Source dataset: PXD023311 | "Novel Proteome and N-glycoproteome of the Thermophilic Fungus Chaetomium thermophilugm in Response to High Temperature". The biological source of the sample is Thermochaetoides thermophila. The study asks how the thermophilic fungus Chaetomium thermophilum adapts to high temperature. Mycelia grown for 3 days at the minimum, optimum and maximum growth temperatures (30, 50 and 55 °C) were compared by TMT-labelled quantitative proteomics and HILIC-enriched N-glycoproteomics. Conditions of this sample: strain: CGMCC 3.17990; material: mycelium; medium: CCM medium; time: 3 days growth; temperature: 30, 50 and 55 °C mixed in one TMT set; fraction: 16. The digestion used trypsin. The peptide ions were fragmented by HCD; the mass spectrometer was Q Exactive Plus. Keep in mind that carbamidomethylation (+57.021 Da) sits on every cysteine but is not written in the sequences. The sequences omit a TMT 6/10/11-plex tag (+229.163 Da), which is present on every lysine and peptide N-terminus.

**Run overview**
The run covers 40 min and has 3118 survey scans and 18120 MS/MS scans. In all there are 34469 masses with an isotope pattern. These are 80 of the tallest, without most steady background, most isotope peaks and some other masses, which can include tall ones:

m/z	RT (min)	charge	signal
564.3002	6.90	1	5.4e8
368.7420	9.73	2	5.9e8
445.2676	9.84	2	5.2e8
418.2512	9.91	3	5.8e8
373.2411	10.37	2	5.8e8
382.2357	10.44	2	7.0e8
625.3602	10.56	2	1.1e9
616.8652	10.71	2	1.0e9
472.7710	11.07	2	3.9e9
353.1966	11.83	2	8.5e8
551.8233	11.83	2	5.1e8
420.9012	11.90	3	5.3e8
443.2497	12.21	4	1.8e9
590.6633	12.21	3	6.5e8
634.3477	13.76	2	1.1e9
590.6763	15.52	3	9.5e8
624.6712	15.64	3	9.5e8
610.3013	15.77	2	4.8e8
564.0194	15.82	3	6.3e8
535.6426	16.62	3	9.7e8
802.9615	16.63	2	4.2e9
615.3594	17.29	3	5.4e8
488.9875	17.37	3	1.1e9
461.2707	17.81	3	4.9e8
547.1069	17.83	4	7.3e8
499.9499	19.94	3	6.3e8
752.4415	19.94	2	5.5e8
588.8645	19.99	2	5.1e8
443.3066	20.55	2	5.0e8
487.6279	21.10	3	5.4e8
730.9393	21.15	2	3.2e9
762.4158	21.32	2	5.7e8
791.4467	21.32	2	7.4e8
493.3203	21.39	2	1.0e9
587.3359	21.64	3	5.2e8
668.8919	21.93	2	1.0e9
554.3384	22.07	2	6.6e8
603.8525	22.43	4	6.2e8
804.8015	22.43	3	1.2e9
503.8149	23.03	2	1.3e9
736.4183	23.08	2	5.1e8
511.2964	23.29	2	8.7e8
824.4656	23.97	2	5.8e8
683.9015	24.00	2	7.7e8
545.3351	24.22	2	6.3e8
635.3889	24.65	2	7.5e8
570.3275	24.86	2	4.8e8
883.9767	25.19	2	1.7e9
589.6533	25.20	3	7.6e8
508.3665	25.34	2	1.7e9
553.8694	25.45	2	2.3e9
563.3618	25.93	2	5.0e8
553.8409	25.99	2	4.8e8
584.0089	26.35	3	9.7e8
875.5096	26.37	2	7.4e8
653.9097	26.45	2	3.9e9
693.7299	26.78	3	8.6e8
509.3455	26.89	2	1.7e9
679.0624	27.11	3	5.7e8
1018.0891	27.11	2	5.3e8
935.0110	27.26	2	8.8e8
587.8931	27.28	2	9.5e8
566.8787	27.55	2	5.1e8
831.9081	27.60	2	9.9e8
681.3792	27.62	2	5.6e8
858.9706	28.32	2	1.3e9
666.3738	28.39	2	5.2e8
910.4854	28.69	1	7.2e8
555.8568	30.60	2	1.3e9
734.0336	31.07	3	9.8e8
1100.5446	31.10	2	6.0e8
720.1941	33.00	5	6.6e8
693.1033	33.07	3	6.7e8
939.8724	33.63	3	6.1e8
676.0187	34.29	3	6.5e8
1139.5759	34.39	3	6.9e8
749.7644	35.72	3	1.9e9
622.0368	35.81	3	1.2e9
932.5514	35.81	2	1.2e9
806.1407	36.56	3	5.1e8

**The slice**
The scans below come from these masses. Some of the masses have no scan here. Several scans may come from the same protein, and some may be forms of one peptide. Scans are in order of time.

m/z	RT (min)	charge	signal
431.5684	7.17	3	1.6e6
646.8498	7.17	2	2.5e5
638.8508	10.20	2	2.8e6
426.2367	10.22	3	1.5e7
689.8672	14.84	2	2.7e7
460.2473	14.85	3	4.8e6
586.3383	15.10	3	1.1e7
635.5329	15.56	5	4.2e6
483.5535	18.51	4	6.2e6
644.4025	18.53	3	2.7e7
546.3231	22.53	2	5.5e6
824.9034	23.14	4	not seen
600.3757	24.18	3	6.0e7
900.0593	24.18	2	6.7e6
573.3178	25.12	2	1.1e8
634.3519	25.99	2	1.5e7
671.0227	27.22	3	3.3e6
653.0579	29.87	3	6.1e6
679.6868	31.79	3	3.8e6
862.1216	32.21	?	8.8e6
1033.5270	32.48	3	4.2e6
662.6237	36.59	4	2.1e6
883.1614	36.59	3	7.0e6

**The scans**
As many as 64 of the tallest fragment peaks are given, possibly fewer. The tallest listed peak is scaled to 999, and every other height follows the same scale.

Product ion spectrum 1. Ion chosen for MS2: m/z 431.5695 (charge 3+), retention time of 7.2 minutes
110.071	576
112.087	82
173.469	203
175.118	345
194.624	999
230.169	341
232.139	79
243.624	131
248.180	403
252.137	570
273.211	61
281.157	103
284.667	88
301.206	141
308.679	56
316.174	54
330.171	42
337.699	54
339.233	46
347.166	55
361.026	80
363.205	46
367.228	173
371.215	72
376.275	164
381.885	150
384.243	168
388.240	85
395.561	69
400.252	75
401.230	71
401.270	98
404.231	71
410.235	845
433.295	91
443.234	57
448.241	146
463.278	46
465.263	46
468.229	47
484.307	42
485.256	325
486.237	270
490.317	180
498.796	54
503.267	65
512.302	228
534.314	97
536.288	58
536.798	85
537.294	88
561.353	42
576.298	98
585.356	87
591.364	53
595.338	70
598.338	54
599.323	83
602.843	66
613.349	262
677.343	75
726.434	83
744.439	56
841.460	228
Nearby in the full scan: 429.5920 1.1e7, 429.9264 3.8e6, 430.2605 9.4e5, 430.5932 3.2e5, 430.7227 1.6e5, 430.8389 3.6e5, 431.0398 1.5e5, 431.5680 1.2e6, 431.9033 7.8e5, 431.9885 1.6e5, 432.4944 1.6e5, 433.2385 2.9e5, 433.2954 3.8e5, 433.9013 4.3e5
Candidate peptides:
* AM(ox)QTLN(deam)GRR, probability 99%
From: Putative polyadenylated RNA protein (CTHT_0071140, G0SFK3, Chaetomium thermophilum)
Peak assignments: y1 175.12; y3 388.24; y3 2+ 194.62; y4 503.27; y4 2+ 252.14; y5 2+ 308.68; b1 301.21; b2 448.24; b3 576.30; b4 677.34; y3-NH3 371.22; y4-H2O 485.26; y4-NH3 486.24; y4-NH3 2+ 243.62; y5-NH3 599.32; b2-CH4SO 384.24; b3-CH4SO 512.30; b4-CH4SO 613.35; b5-CH4SO 726.43; b6-CH4SO 841.46; a1 273.21; precursor-CH4SO 3+ 410.24; immonium R-NH3 112.09; cleaved tag 230.17

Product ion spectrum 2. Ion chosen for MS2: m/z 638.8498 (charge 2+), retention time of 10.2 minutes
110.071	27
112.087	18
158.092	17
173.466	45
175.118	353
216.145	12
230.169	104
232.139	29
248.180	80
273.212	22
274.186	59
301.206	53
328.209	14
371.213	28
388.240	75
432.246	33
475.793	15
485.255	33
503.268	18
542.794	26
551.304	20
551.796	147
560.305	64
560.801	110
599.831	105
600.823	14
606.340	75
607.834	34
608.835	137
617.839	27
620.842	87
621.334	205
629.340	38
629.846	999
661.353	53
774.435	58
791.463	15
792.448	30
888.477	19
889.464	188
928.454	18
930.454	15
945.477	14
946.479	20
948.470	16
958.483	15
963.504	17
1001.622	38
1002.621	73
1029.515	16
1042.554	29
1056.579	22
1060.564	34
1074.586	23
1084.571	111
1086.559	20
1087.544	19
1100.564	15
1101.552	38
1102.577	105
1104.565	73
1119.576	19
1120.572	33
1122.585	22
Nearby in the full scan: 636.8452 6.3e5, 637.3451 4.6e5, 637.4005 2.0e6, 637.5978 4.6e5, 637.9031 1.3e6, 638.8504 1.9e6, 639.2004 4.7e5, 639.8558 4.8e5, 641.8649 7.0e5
Against scan 1, the neutral mass is about 16.00 Da lighter. Shared peaks include that scan's b1, y1, y3 and y4. Shifted by that mass: that scan's b2 to 432.25, b3 to 560.31, b4 to 661.35.
Candidate peptides:
* AMQTLN(deam)GRR, probability 99%
From: Putative polyadenylated RNA protein (CTHT_0071140, G0SFK3, Chaetomium thermophilum)
Peak assignments: y1 175.12; y3 388.24; y4 503.27; b1 301.21; b2 432.25; b3 560.31; b4 661.35; b5 774.44; b6 889.46; b7 946.48; b8 1102.58; b8 2+ 551.80; y1-NH3 158.09; y3-NH3 371.21; y4-H2O 485.26; y8-H2O 958.48; b8-H2O 1084.57; b8-H2O 2+ 542.79; a1 273.21; a8 1074.59; precursor-H2O 2+ 629.85; immonium R-NH3 112.09; cleaved tag 230.17

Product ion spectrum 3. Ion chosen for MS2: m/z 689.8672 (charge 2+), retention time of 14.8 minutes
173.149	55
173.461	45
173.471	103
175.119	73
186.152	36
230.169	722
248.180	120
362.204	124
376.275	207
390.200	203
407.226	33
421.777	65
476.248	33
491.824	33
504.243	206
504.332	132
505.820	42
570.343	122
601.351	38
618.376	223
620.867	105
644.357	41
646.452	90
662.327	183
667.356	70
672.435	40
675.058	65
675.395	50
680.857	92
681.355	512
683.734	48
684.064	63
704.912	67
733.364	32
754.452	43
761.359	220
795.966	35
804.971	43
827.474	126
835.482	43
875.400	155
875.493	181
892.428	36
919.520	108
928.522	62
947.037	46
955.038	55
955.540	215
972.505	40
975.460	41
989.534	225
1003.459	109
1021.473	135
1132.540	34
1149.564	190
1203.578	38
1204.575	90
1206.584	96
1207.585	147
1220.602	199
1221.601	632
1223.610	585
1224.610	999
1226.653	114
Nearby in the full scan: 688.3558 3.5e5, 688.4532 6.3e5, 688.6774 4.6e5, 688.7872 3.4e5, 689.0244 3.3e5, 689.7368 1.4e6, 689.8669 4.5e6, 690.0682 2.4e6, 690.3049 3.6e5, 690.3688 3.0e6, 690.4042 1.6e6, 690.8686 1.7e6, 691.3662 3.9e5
Candidate peptides:
* CNWANQK, probability 98%
From: Putative polyadenylated RNA protein (CTHT_0071140, G0SFK3, Chaetomium thermophilum)
Peak assignments: y1 376.28; y2 504.33; y3 618.38; y5 875.49; y6 989.53; b1 390.20; b2 504.24; b4 761.36; b5 875.40; b6 1003.46; y3-NH3 601.35; y6-NH3 972.51; a1 362.20; a2 476.25; a3 662.33; a4 733.36; a6 975.46; precursor-H2O 2+ 680.86; precursor-NH3 2+ 681.36; cleaved tag 230.17

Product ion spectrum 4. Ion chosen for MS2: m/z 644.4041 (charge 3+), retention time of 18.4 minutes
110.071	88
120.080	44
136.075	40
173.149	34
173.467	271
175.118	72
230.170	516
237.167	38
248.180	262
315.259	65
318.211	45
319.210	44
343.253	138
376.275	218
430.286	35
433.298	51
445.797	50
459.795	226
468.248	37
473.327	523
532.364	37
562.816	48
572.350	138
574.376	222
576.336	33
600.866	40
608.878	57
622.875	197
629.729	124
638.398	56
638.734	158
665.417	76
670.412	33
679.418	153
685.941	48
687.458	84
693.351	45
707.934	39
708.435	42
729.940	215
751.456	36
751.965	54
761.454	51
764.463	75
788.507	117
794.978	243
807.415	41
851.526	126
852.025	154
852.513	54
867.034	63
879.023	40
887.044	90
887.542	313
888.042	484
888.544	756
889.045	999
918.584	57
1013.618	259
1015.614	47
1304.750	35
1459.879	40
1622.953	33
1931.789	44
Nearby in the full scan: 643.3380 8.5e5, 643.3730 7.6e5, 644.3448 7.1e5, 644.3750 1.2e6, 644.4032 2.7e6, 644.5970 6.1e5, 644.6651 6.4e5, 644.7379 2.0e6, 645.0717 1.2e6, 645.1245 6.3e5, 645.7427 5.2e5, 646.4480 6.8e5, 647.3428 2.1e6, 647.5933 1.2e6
Candidate peptides:
* ISMKPQTITPK, probability 99%
From: Translation initiation factor RLI1 (RLI1, G0SEV9, Chaetomium thermophilum)
Peak assignments: y1 376.28; y2 473.33; y2 2+ 237.17; y3 574.38; y4 687.46; y5 788.51; y7 1013.62; y8 2+ 685.94; y9 2+ 751.46; y10 2+ 794.98; b1 343.25; b2 430.29; b4 918.58; b4 2+ 459.80; b6 2+ 572.35; b7 2+ 622.88; b8 2+ 679.42; b9 2+ 729.94; b8-H2O 2+ 670.41; a1 315.26; precursor-H2O 3+ 638.40; precursor-NH3 3+ 638.73; internal-SMK 576.34; cleaved tag 230.17; y9 2+ 13C 751.97

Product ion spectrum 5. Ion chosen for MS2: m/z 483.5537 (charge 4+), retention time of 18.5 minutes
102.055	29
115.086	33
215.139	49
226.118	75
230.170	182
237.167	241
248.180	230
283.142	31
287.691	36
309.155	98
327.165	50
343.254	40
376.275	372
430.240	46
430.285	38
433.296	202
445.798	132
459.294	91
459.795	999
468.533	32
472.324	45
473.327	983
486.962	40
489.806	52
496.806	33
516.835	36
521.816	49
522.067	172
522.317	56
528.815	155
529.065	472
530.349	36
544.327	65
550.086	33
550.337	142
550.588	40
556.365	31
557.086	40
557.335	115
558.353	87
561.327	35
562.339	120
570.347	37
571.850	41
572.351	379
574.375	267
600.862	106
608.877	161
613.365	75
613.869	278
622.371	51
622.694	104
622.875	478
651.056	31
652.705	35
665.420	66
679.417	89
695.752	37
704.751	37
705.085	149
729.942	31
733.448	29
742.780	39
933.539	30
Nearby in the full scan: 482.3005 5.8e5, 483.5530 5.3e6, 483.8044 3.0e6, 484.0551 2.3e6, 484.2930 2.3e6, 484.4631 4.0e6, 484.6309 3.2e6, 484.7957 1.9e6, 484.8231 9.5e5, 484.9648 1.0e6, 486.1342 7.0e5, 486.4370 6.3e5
The same neutral mass as scan 4, in a different charge state and at about the same time. The peaks in common include scan 4's b6 2+, b7 2+, b8 2+, b9 2+, y1, y2, y2 2+ and y3.
Candidate peptides:
* ISMKPQTITPK, probability 99%
From: Translation initiation factor RLI1 (RLI1, G0SEV9, Chaetomium thermophilum)
Peak assignments: y1 376.28; y2 473.33; y2 2+ 237.17; y3 574.38; y3 2+ 287.69; b1 343.25; b2 430.29; b3 561.33; b4 2+ 459.80; b6 2+ 572.35; b7 2+ 622.88; b8 2+ 679.42; b9 2+ 729.94; y3-H2O 556.37; b7-H2O 2+ 613.87; internal-TI 215.14; internal-PQ 226.12; internal-PQT-H2O 309.16; internal-PQT 327.17; cleaved tag 230.17

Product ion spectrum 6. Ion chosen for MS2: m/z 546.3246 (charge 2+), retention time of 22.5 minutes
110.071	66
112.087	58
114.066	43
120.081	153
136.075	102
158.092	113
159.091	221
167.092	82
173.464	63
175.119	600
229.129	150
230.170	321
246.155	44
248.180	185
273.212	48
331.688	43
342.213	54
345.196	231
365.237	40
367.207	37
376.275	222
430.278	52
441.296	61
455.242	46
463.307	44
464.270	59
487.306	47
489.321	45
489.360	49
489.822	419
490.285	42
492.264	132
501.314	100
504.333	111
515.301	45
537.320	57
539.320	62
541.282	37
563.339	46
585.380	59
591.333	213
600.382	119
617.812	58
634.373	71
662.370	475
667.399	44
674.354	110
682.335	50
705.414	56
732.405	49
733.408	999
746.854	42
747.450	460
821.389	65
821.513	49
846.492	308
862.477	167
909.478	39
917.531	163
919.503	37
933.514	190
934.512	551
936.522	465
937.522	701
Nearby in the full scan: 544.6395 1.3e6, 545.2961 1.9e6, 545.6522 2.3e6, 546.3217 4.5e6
Candidate peptides:
* DFVAAIAR, probability 99%
From: Uncharacterized protein (CTHT_0062840, G0SE84, Chaetomium thermophilum)
Peak assignments: y1 175.12; y2 246.16; y4 430.28; y5 501.31; y6 600.38; y7 747.45; b1 345.20; b2 492.26; b3 591.33; b4 662.37; b5 733.41; b6 846.49; b7 917.53; y1-NH3 158.09; y2-NH3 229.13; y3-NH3 342.21; a2 464.27; a3 563.34; a4 634.37; a5 705.41; precursor-H2O 2+ 537.32; immonium R-NH3 112.09; immonium F 120.08; cleaved tag 230.17

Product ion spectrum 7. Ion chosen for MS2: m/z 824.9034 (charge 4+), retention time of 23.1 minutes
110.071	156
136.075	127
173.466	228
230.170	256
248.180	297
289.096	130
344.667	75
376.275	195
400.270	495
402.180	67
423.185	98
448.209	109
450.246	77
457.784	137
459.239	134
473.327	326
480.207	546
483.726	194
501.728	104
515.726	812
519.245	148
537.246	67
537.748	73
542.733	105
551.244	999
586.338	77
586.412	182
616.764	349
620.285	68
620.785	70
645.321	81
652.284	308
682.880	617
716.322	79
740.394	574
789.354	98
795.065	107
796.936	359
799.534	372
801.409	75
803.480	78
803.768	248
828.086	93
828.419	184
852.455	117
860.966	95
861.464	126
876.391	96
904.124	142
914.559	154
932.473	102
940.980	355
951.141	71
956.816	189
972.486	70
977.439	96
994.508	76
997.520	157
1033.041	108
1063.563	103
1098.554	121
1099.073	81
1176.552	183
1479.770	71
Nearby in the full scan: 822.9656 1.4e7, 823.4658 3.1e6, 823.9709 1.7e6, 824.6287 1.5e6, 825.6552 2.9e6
Candidate peptides:
* M(ox)DSHENAAMAICQLNGYMVN(deam)GRPLK as its M+1 isotope, probability 90%
From: Putative polyadenylated RNA protein (CTHT_0071140, G0SFK3, Chaetomium thermophilum)
Peak assignments: y1 376.28; y3 586.41; y5 799.53; y5 2+ 400.27; y6 914.56; y6 2+ 457.78; y10 2+ 682.88; b4 716.32; b5 2+ 423.19; b6 2+ 480.21; b7 2+ 515.73; b8 2+ 551.24; b9 2+ 616.76; b10 2+ 652.28; b8-NH3 2+ 542.73; internal-CQ 289.10; internal-ICQ 402.18; immonium H 110.07; immonium Y 136.08; cleaved tag 230.17

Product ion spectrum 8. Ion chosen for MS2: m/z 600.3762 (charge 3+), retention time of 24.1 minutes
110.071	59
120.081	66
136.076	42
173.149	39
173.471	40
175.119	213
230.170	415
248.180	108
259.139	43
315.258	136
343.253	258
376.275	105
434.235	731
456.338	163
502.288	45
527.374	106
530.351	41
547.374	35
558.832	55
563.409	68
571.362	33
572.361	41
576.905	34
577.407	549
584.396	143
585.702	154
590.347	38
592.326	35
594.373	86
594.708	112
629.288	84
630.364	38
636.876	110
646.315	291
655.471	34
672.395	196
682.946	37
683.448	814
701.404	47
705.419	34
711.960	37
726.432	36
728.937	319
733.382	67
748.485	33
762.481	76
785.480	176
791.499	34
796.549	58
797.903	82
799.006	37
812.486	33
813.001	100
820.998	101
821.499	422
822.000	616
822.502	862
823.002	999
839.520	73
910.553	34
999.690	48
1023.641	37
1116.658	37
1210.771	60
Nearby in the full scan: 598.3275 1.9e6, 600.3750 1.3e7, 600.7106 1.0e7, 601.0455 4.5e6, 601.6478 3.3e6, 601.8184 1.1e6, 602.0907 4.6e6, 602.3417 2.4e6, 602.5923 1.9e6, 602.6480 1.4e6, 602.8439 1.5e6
Candidate peptides:
* LLAGVLKPDGTTR, probability 99%
From: Translation initiation factor RLI1 (RLI1, G0SEV9, Chaetomium thermophilum)
Peak assignments: y1 175.12; y4 434.24; y6 646.32; y7 2+ 502.29; y8 1116.66; y8 2+ 558.83; y10 2+ 636.88; y11 2+ 672.40; y12 2+ 728.94; b1 343.25; b2 456.34; b3 527.37; b4 584.40; b6 796.55; b7 2+ 577.41; b9 2+ 683.45; b10 2+ 711.96; b11 2+ 762.48; b12 2+ 813.00; y2-NH3 259.14; y6-NH3 629.29; a1 315.26; precursor-H2O 3+ 594.37; cleaved tag 230.17; precursor-H2O 3+ 13C 594.71

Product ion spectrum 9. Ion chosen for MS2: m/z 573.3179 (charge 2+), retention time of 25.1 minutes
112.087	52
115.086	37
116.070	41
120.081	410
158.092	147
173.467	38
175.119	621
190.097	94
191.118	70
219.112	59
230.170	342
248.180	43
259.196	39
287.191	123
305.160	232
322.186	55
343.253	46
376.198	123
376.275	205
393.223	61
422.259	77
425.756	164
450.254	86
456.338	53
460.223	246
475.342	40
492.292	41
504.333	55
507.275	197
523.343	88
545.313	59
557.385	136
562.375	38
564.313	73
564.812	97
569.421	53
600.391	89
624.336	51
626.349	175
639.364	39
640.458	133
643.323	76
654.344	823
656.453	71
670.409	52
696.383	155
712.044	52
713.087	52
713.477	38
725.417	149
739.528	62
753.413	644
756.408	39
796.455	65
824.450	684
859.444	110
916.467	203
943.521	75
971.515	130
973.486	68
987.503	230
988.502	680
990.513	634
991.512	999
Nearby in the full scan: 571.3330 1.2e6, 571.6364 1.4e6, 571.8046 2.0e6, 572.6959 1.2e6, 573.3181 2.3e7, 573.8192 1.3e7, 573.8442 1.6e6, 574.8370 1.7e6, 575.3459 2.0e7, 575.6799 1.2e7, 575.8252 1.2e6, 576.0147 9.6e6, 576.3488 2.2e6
Candidate peptides:
* GYGFVAFR, probability 99%
From: Putative polyadenylated RNA protein (CTHT_0071140, G0SFK3, Chaetomium thermophilum)
Peak assignments: y1 175.12; y2 322.19; y3 393.22; y4 492.29; y5 639.36; y6 696.38; y7 859.44; b1 287.19; b2 450.25; b3 507.28; b4 654.34; b5 753.41; b6 824.45; b7 971.52; y1-NH3 158.09; y2-NH3 305.16; y3-NH3 376.20; a1 259.20; a2 422.26; a4 626.35; a5 725.42; a6 796.46; a7 943.52; precursor-H2O 2+ 564.31; internal-AF-CO 191.12; internal-AF 219.11; immonium R-NH3 112.09; immonium F 120.08; cleaved tag 230.17; precursor-H2O 2+ 13C 564.81

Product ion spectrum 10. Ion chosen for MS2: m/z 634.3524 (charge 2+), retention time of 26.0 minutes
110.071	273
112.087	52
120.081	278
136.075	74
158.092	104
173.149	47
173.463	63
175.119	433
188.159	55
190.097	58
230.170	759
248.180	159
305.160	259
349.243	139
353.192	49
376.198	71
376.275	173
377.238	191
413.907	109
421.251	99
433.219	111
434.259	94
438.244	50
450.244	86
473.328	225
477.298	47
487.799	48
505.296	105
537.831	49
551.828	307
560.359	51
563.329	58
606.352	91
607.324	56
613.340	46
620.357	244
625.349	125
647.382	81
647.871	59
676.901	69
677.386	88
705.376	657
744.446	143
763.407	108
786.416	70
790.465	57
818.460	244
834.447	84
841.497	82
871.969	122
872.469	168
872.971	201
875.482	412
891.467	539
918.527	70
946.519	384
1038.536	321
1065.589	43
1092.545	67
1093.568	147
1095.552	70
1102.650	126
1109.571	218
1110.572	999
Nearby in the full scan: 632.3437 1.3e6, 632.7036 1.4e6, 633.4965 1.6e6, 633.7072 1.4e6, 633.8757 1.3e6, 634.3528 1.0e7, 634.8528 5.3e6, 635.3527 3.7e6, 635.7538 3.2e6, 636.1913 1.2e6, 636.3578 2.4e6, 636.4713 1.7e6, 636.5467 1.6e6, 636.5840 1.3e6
Candidate peptides:
* FGAEAIGAFR, probability 99%
From: Uncharacterized protein (CTHT_0057800, G0SCM9, Chaetomium thermophilum)
Peak assignments: y1 175.12; y4 450.24; y5 563.33; y7 763.41; y8 834.45; y9 891.47; b1 377.24; b2 434.26; b3 505.30; b5 705.38; b6 818.46; b7 875.48; b8 946.52; y1-NH3 158.09; y2-NH3 305.16; y3-NH3 376.20; y4-NH3 433.22; a1 349.24; a3 477.30; a5 677.39; a6 790.47; a8 918.53; precursor-H2O 2+ 625.35; immonium R-NH3 112.09; immonium F 120.08; cleaved tag 230.17

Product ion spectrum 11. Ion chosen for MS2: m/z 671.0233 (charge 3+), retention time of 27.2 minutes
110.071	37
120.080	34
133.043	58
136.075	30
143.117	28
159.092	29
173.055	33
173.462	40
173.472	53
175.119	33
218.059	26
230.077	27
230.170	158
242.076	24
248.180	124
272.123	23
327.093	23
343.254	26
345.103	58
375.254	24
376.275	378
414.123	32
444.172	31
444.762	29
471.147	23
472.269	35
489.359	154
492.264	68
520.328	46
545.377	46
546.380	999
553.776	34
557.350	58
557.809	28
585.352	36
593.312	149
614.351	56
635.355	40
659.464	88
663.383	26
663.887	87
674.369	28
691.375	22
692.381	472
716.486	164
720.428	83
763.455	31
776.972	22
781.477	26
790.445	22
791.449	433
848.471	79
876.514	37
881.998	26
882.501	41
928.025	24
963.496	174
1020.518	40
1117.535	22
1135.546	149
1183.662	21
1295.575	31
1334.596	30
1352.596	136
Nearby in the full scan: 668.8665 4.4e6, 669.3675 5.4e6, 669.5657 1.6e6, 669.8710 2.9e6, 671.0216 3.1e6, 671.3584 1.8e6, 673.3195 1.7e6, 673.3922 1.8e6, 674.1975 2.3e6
Candidate peptides:
* FDTVVGDGDCGIGLK, probability 99%
From: Dihydroxyacetone kinase-like protein (CTHT_0061350, G0SFA4, Chaetomium thermophilum)
Peak assignments: y1 376.28; y2 489.36; y3 546.38; y4 659.46; y5 716.49; y6 876.51; b2 492.26; b3 593.31; b4 692.38; b5 791.45; b6 848.47; b7 963.50; b8 1020.52; b9 1135.55; b10 1295.58; b11 1352.60; b4-H2O 674.37; b9-H2O 1117.54; b11-H2O 1334.60; a5 763.46; internal-GD 173.06; internal-CG 218.06; internal-GDG 230.08; internal-VGD 272.12; internal-GDGD 345.10; immonium F 120.08; immonium C(cam) 133.04; cleaved tag 230.17

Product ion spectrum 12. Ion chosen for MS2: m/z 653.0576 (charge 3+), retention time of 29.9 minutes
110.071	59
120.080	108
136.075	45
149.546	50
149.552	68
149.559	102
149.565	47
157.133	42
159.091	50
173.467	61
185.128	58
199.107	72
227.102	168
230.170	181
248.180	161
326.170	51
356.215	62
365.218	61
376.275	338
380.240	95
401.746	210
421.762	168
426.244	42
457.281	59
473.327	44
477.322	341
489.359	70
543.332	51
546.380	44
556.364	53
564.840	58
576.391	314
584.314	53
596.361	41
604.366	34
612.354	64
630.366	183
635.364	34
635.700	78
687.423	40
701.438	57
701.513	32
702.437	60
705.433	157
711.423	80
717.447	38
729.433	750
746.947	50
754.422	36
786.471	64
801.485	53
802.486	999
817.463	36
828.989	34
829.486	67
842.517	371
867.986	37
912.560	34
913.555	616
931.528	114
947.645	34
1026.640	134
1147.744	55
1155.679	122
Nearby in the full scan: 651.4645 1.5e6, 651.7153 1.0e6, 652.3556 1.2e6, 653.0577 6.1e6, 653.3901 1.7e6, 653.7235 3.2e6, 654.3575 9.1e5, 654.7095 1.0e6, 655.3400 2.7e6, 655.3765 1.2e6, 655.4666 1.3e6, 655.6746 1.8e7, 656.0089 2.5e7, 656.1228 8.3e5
Candidate peptides:
* ALESVIAIEPEVTK, probability 99%
From: Dihydroxyacetone kinase-like protein (CTHT_0061350, G0SFA4, Chaetomium thermophilum)
Peak assignments: y1 376.28; y2 477.32; y3 576.39; y4 705.43; y5 802.49; y5 2+ 401.75; y6 931.53; y13 2+ 828.99; b3 543.33; b4 630.37; b5 729.43; b6 842.52; b7 913.56; b8 1026.64; b9 1155.68; y4-H2O 687.42; b4-H2O 612.35; b5-H2O 711.42; a5 701.44; internal-IA-CO 157.13; internal-IA 185.13; internal-EP-CO 199.11; internal-EP 227.10; internal-PEV 326.17; cleaved tag 230.17

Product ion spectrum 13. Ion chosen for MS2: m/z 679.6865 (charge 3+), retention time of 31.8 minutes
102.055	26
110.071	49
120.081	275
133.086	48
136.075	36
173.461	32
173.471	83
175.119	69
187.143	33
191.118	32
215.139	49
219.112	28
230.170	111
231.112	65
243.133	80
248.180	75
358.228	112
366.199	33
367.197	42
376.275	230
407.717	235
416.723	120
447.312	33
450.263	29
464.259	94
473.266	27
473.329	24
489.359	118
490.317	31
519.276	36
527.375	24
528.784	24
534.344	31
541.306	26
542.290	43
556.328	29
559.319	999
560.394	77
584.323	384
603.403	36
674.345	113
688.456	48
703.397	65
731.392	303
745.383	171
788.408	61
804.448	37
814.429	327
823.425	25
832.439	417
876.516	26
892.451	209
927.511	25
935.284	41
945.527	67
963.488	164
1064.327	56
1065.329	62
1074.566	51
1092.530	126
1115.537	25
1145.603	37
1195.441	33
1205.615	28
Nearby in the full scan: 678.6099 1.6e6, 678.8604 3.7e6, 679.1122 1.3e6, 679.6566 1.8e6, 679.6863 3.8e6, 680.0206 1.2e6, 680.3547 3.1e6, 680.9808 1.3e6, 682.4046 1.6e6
Candidate peptides:
* GAPEFTLEAFADPSTVR, probability 99%
From: Autophagy-related protein 101 (CTHT_0023220, G0S4R1, Chaetomium thermophilum)
Peak assignments: y1 175.12; y5 559.32; y6 674.35; y7 745.38; y8 892.45; y9 963.49; y10 1092.53; y11 1205.62; b2 358.23; b4 584.32; b5 731.39; b6 832.44; b7 945.53; b8 1074.57; b9 1145.60; y5-H2O 541.31; y5-NH3 542.29; b6-H2O 814.43; b7-H2O 927.51; a4 556.33; a5 703.40; a6 804.45; internal-TL-CO 187.14; internal-AF-CO 191.12; internal-TL 215.14; internal-AF 219.11; internal-LE 243.13; immonium E 102.06; immonium F 120.08; cleaved tag 230.17

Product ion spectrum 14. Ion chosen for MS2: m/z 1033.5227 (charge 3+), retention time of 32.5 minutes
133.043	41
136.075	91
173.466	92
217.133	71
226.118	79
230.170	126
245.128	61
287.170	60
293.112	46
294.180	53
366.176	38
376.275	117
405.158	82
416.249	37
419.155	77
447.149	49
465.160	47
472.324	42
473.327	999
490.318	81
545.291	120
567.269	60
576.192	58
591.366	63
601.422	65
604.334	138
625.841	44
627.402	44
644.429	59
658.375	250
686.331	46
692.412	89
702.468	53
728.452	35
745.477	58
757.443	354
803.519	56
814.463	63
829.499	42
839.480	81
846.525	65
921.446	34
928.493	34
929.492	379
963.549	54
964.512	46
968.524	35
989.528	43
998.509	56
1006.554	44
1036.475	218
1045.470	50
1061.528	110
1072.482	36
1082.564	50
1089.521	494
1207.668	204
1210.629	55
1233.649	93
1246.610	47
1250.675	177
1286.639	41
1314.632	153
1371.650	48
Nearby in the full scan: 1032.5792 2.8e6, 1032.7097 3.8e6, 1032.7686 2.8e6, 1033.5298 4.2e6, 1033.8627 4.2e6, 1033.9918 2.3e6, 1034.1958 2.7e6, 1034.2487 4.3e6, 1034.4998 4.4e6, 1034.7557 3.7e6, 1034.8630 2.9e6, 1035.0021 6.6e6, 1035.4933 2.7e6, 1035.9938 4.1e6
Candidate peptides:
* NLFSDDDPITLGASNVQNEFTTGGK, probability 90%
From: alpha-1,3-glucan synthase (CTHT_0020670, G0S3E0, Chaetomium thermophilum)
Peak assignments: y1 376.28; y3 490.32; y4 591.37; y5 692.41; y6 839.48; y7 968.52; y8 1082.56; y9 1210.63; b6 921.45; b7 1036.48; b9 1246.61; cleaved tag 230.17

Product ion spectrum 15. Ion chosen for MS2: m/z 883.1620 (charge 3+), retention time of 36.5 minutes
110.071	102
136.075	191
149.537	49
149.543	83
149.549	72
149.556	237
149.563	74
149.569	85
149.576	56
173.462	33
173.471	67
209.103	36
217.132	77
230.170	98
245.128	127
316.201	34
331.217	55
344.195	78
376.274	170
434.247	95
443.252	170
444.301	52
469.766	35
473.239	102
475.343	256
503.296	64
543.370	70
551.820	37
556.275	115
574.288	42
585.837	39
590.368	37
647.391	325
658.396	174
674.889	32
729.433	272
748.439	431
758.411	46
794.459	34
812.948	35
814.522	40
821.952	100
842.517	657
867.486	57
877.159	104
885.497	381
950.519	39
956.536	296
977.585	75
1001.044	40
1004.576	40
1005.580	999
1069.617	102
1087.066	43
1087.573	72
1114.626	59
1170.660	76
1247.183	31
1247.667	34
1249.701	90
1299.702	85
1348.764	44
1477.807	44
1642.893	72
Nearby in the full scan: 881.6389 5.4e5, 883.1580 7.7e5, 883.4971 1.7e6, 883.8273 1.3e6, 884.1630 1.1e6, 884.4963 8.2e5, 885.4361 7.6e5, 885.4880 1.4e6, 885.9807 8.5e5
Candidate peptides:
* TLVDALYPFVETLAHTGDVK, probability 99%
From: Dihydroxyacetone kinase-like protein (CTHT_0061350, G0SFA4, Chaetomium thermophilum)
Peak assignments: y1 376.27; y2 475.34; y3 590.37; y4 647.39; y5 748.44; y6 885.50; y6 2+ 443.25; y7 956.54; y8 1069.62; y9 1170.66; y9 2+ 585.84; y10 1299.70; y13 1642.89; y13 2+ 821.95; b1 331.22; b2 444.30; b3 543.37; b4 658.40; b5 729.43; b6 842.52; b7 1005.58; b9 1249.70; b10 1348.76; b11 1477.81; b15 2+ 950.52; b16 2+ 1001.04; b18 2+ 1087.07; y6-H2O 867.49; y6-H2O 2+ 434.25; y7-H2O 2+ 469.77; y13-H2O 2+ 812.95; a6 814.52; a7 977.59; precursor-H2O 3+ 877.16; internal-AH 209.10; internal-PF-CO 217.13; internal-PF 245.13; internal-PFV 344.20; internal-PFVE 473.24; internal-PFVET 574.29; immonium H 110.07; immonium Y 136.08; cleaved tag 230.17; b18 2+ 13C 1087.57

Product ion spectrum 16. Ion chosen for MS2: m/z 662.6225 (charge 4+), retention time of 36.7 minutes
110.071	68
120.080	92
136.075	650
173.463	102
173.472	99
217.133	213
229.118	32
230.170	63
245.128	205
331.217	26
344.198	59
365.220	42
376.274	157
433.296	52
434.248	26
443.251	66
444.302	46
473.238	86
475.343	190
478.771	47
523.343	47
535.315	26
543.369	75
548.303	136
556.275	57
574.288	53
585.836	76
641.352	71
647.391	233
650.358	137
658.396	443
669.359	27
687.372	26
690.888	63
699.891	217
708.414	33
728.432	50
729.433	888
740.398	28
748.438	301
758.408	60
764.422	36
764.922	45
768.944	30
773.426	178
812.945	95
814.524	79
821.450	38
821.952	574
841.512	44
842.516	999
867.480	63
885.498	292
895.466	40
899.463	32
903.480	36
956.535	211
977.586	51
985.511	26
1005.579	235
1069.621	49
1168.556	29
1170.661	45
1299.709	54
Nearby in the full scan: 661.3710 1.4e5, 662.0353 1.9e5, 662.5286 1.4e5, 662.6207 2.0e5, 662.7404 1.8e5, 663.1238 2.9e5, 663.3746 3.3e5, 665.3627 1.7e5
Same neutral mass as scan 15, at another charge and at about the same time. Shared peaks include scan 15's y6, y6 2+, y7, y8, y9, y9 2+, y10 and y13 2+.
Candidate peptides:
* TLVDALYPFVETLAHTGDVK, probability 99%
From: Dihydroxyacetone kinase-like protein (CTHT_0061350, G0SFA4, Chaetomium thermophilum)
Peak assignments: y1 376.27; y2 475.34; y4 647.39; y5 748.44; y6 885.50; y6 2+ 443.25; y7 956.54; y7 2+ 478.77; y8 1069.62; y8 2+ 535.32; y9 1170.66; y9 2+ 585.84; y10 1299.71; y10 2+ 650.36; y11 2+ 699.89; y12 2+ 773.43; y13 2+ 821.95; y13 3+ 548.30; y14 2+ 903.48; b1 331.22; b2 444.30; b3 543.37; b4 658.40; b5 729.43; b6 842.52; b7 1005.58; y6-H2O 867.48; y6-H2O 2+ 434.25; y10-H2O 2+ 641.35; y11-H2O 2+ 690.89; y12-H2O 2+ 764.42; y13-H2O 2+ 812.95; a6 814.52; a7 977.59; internal-PF-CO 217.13; internal-VE 229.12; internal-PF 245.13; internal-PFV 344.20; internal-PFVE 473.24; internal-PFVET 574.29; internal-PFVETL 687.37; immonium H 110.07; immonium F 120.08; immonium Y 136.08; cleaved tag 230.17; y12-H2O 2+ 13C 764.92

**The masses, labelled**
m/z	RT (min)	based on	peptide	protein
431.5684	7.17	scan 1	AM(ox)QTLN(deam)GRR	Putative polyadenylated RNA protein (G0SFK3)
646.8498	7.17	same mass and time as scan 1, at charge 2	AM(ox)QTLN(deam)GRR	Putative polyadenylated RNA protein (G0SFK3)
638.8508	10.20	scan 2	AMQTLN(deam)GRR	Putative polyadenylated RNA protein (G0SFK3)
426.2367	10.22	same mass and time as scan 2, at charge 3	AMQTLN(deam)GRR	Putative polyadenylated RNA protein (G0SFK3)
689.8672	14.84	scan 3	CNWANQK	Putative polyadenylated RNA protein (G0SFK3)
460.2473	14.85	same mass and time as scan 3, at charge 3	CNWANQK	Putative polyadenylated RNA protein (G0SFK3)
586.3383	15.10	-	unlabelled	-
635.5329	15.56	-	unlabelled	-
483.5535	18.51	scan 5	ISMKPQTITPK	RLI1
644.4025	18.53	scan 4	ISMKPQTITPK	RLI1
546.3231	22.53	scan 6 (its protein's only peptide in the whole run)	DFVAAIAR	Uncharacterized protein (G0SE84) (rests on one peptide)
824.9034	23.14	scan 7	M(ox)DSHENAAMAICQLNGYMVN(deam)GRPLK as its M+1 isotope	Putative polyadenylated RNA protein (G0SFK3)
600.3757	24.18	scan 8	LLAGVLKPDGTTR	RLI1
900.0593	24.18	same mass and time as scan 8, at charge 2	LLAGVLKPDGTTR	RLI1
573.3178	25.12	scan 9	GYGFVAFR	Putative polyadenylated RNA protein (G0SFK3)
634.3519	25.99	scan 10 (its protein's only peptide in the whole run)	FGAEAIGAFR	Uncharacterized protein (G0SCM9) (rests on one peptide)
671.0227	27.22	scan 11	FDTVVGDGDCGIGLK	Dihydroxyacetone kinase-like protein (G0SFA4)
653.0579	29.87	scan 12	ALESVIAIEPEVTK	Dihydroxyacetone kinase-like protein (G0SFA4)
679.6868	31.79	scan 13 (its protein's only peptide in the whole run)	GAPEFTLEAFADPSTVR	Autophagy-related protein 101 (G0S4R1) (rests on one peptide)
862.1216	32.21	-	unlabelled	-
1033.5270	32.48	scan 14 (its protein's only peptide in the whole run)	NLFSDDDPITLGASNVQNEFTTGGK	alpha-1,3-glucan synthase (G0S3E0) (rests on one peptide)
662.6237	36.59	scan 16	TLVDALYPFVETLAHTGDVK	Dihydroxyacetone kinase-like protein (G0SFA4)
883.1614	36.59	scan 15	TLVDALYPFVETLAHTGDVK	Dihydroxyacetone kinase-like protein (G0SFA4)

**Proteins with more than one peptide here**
- Scans 1, 2, 3, 7 and 9: 4 peptides of Putative polyadenylated RNA protein (CTHT_0071140, G0SFK3, Chaetomium thermophilum). These scans cover residues 149-157, 225-232, 256-262 and 351-375 of its 485 residues.
- Scans 4, 5 and 8: 2 peptides of Translation initiation factor RLI1 (RLI1, G0SEV9, Chaetomium thermophilum). These scans cover residues 394-406 and 412-422 of its 611 residues.
- Scans 11, 12, 15 and 16: 3 peptides of Dihydroxyacetone kinase-like protein (CTHT_0061350, G0SFA4, Chaetomium thermophilum). These scans cover residues 400-428 and 517-536 of its 592 residues.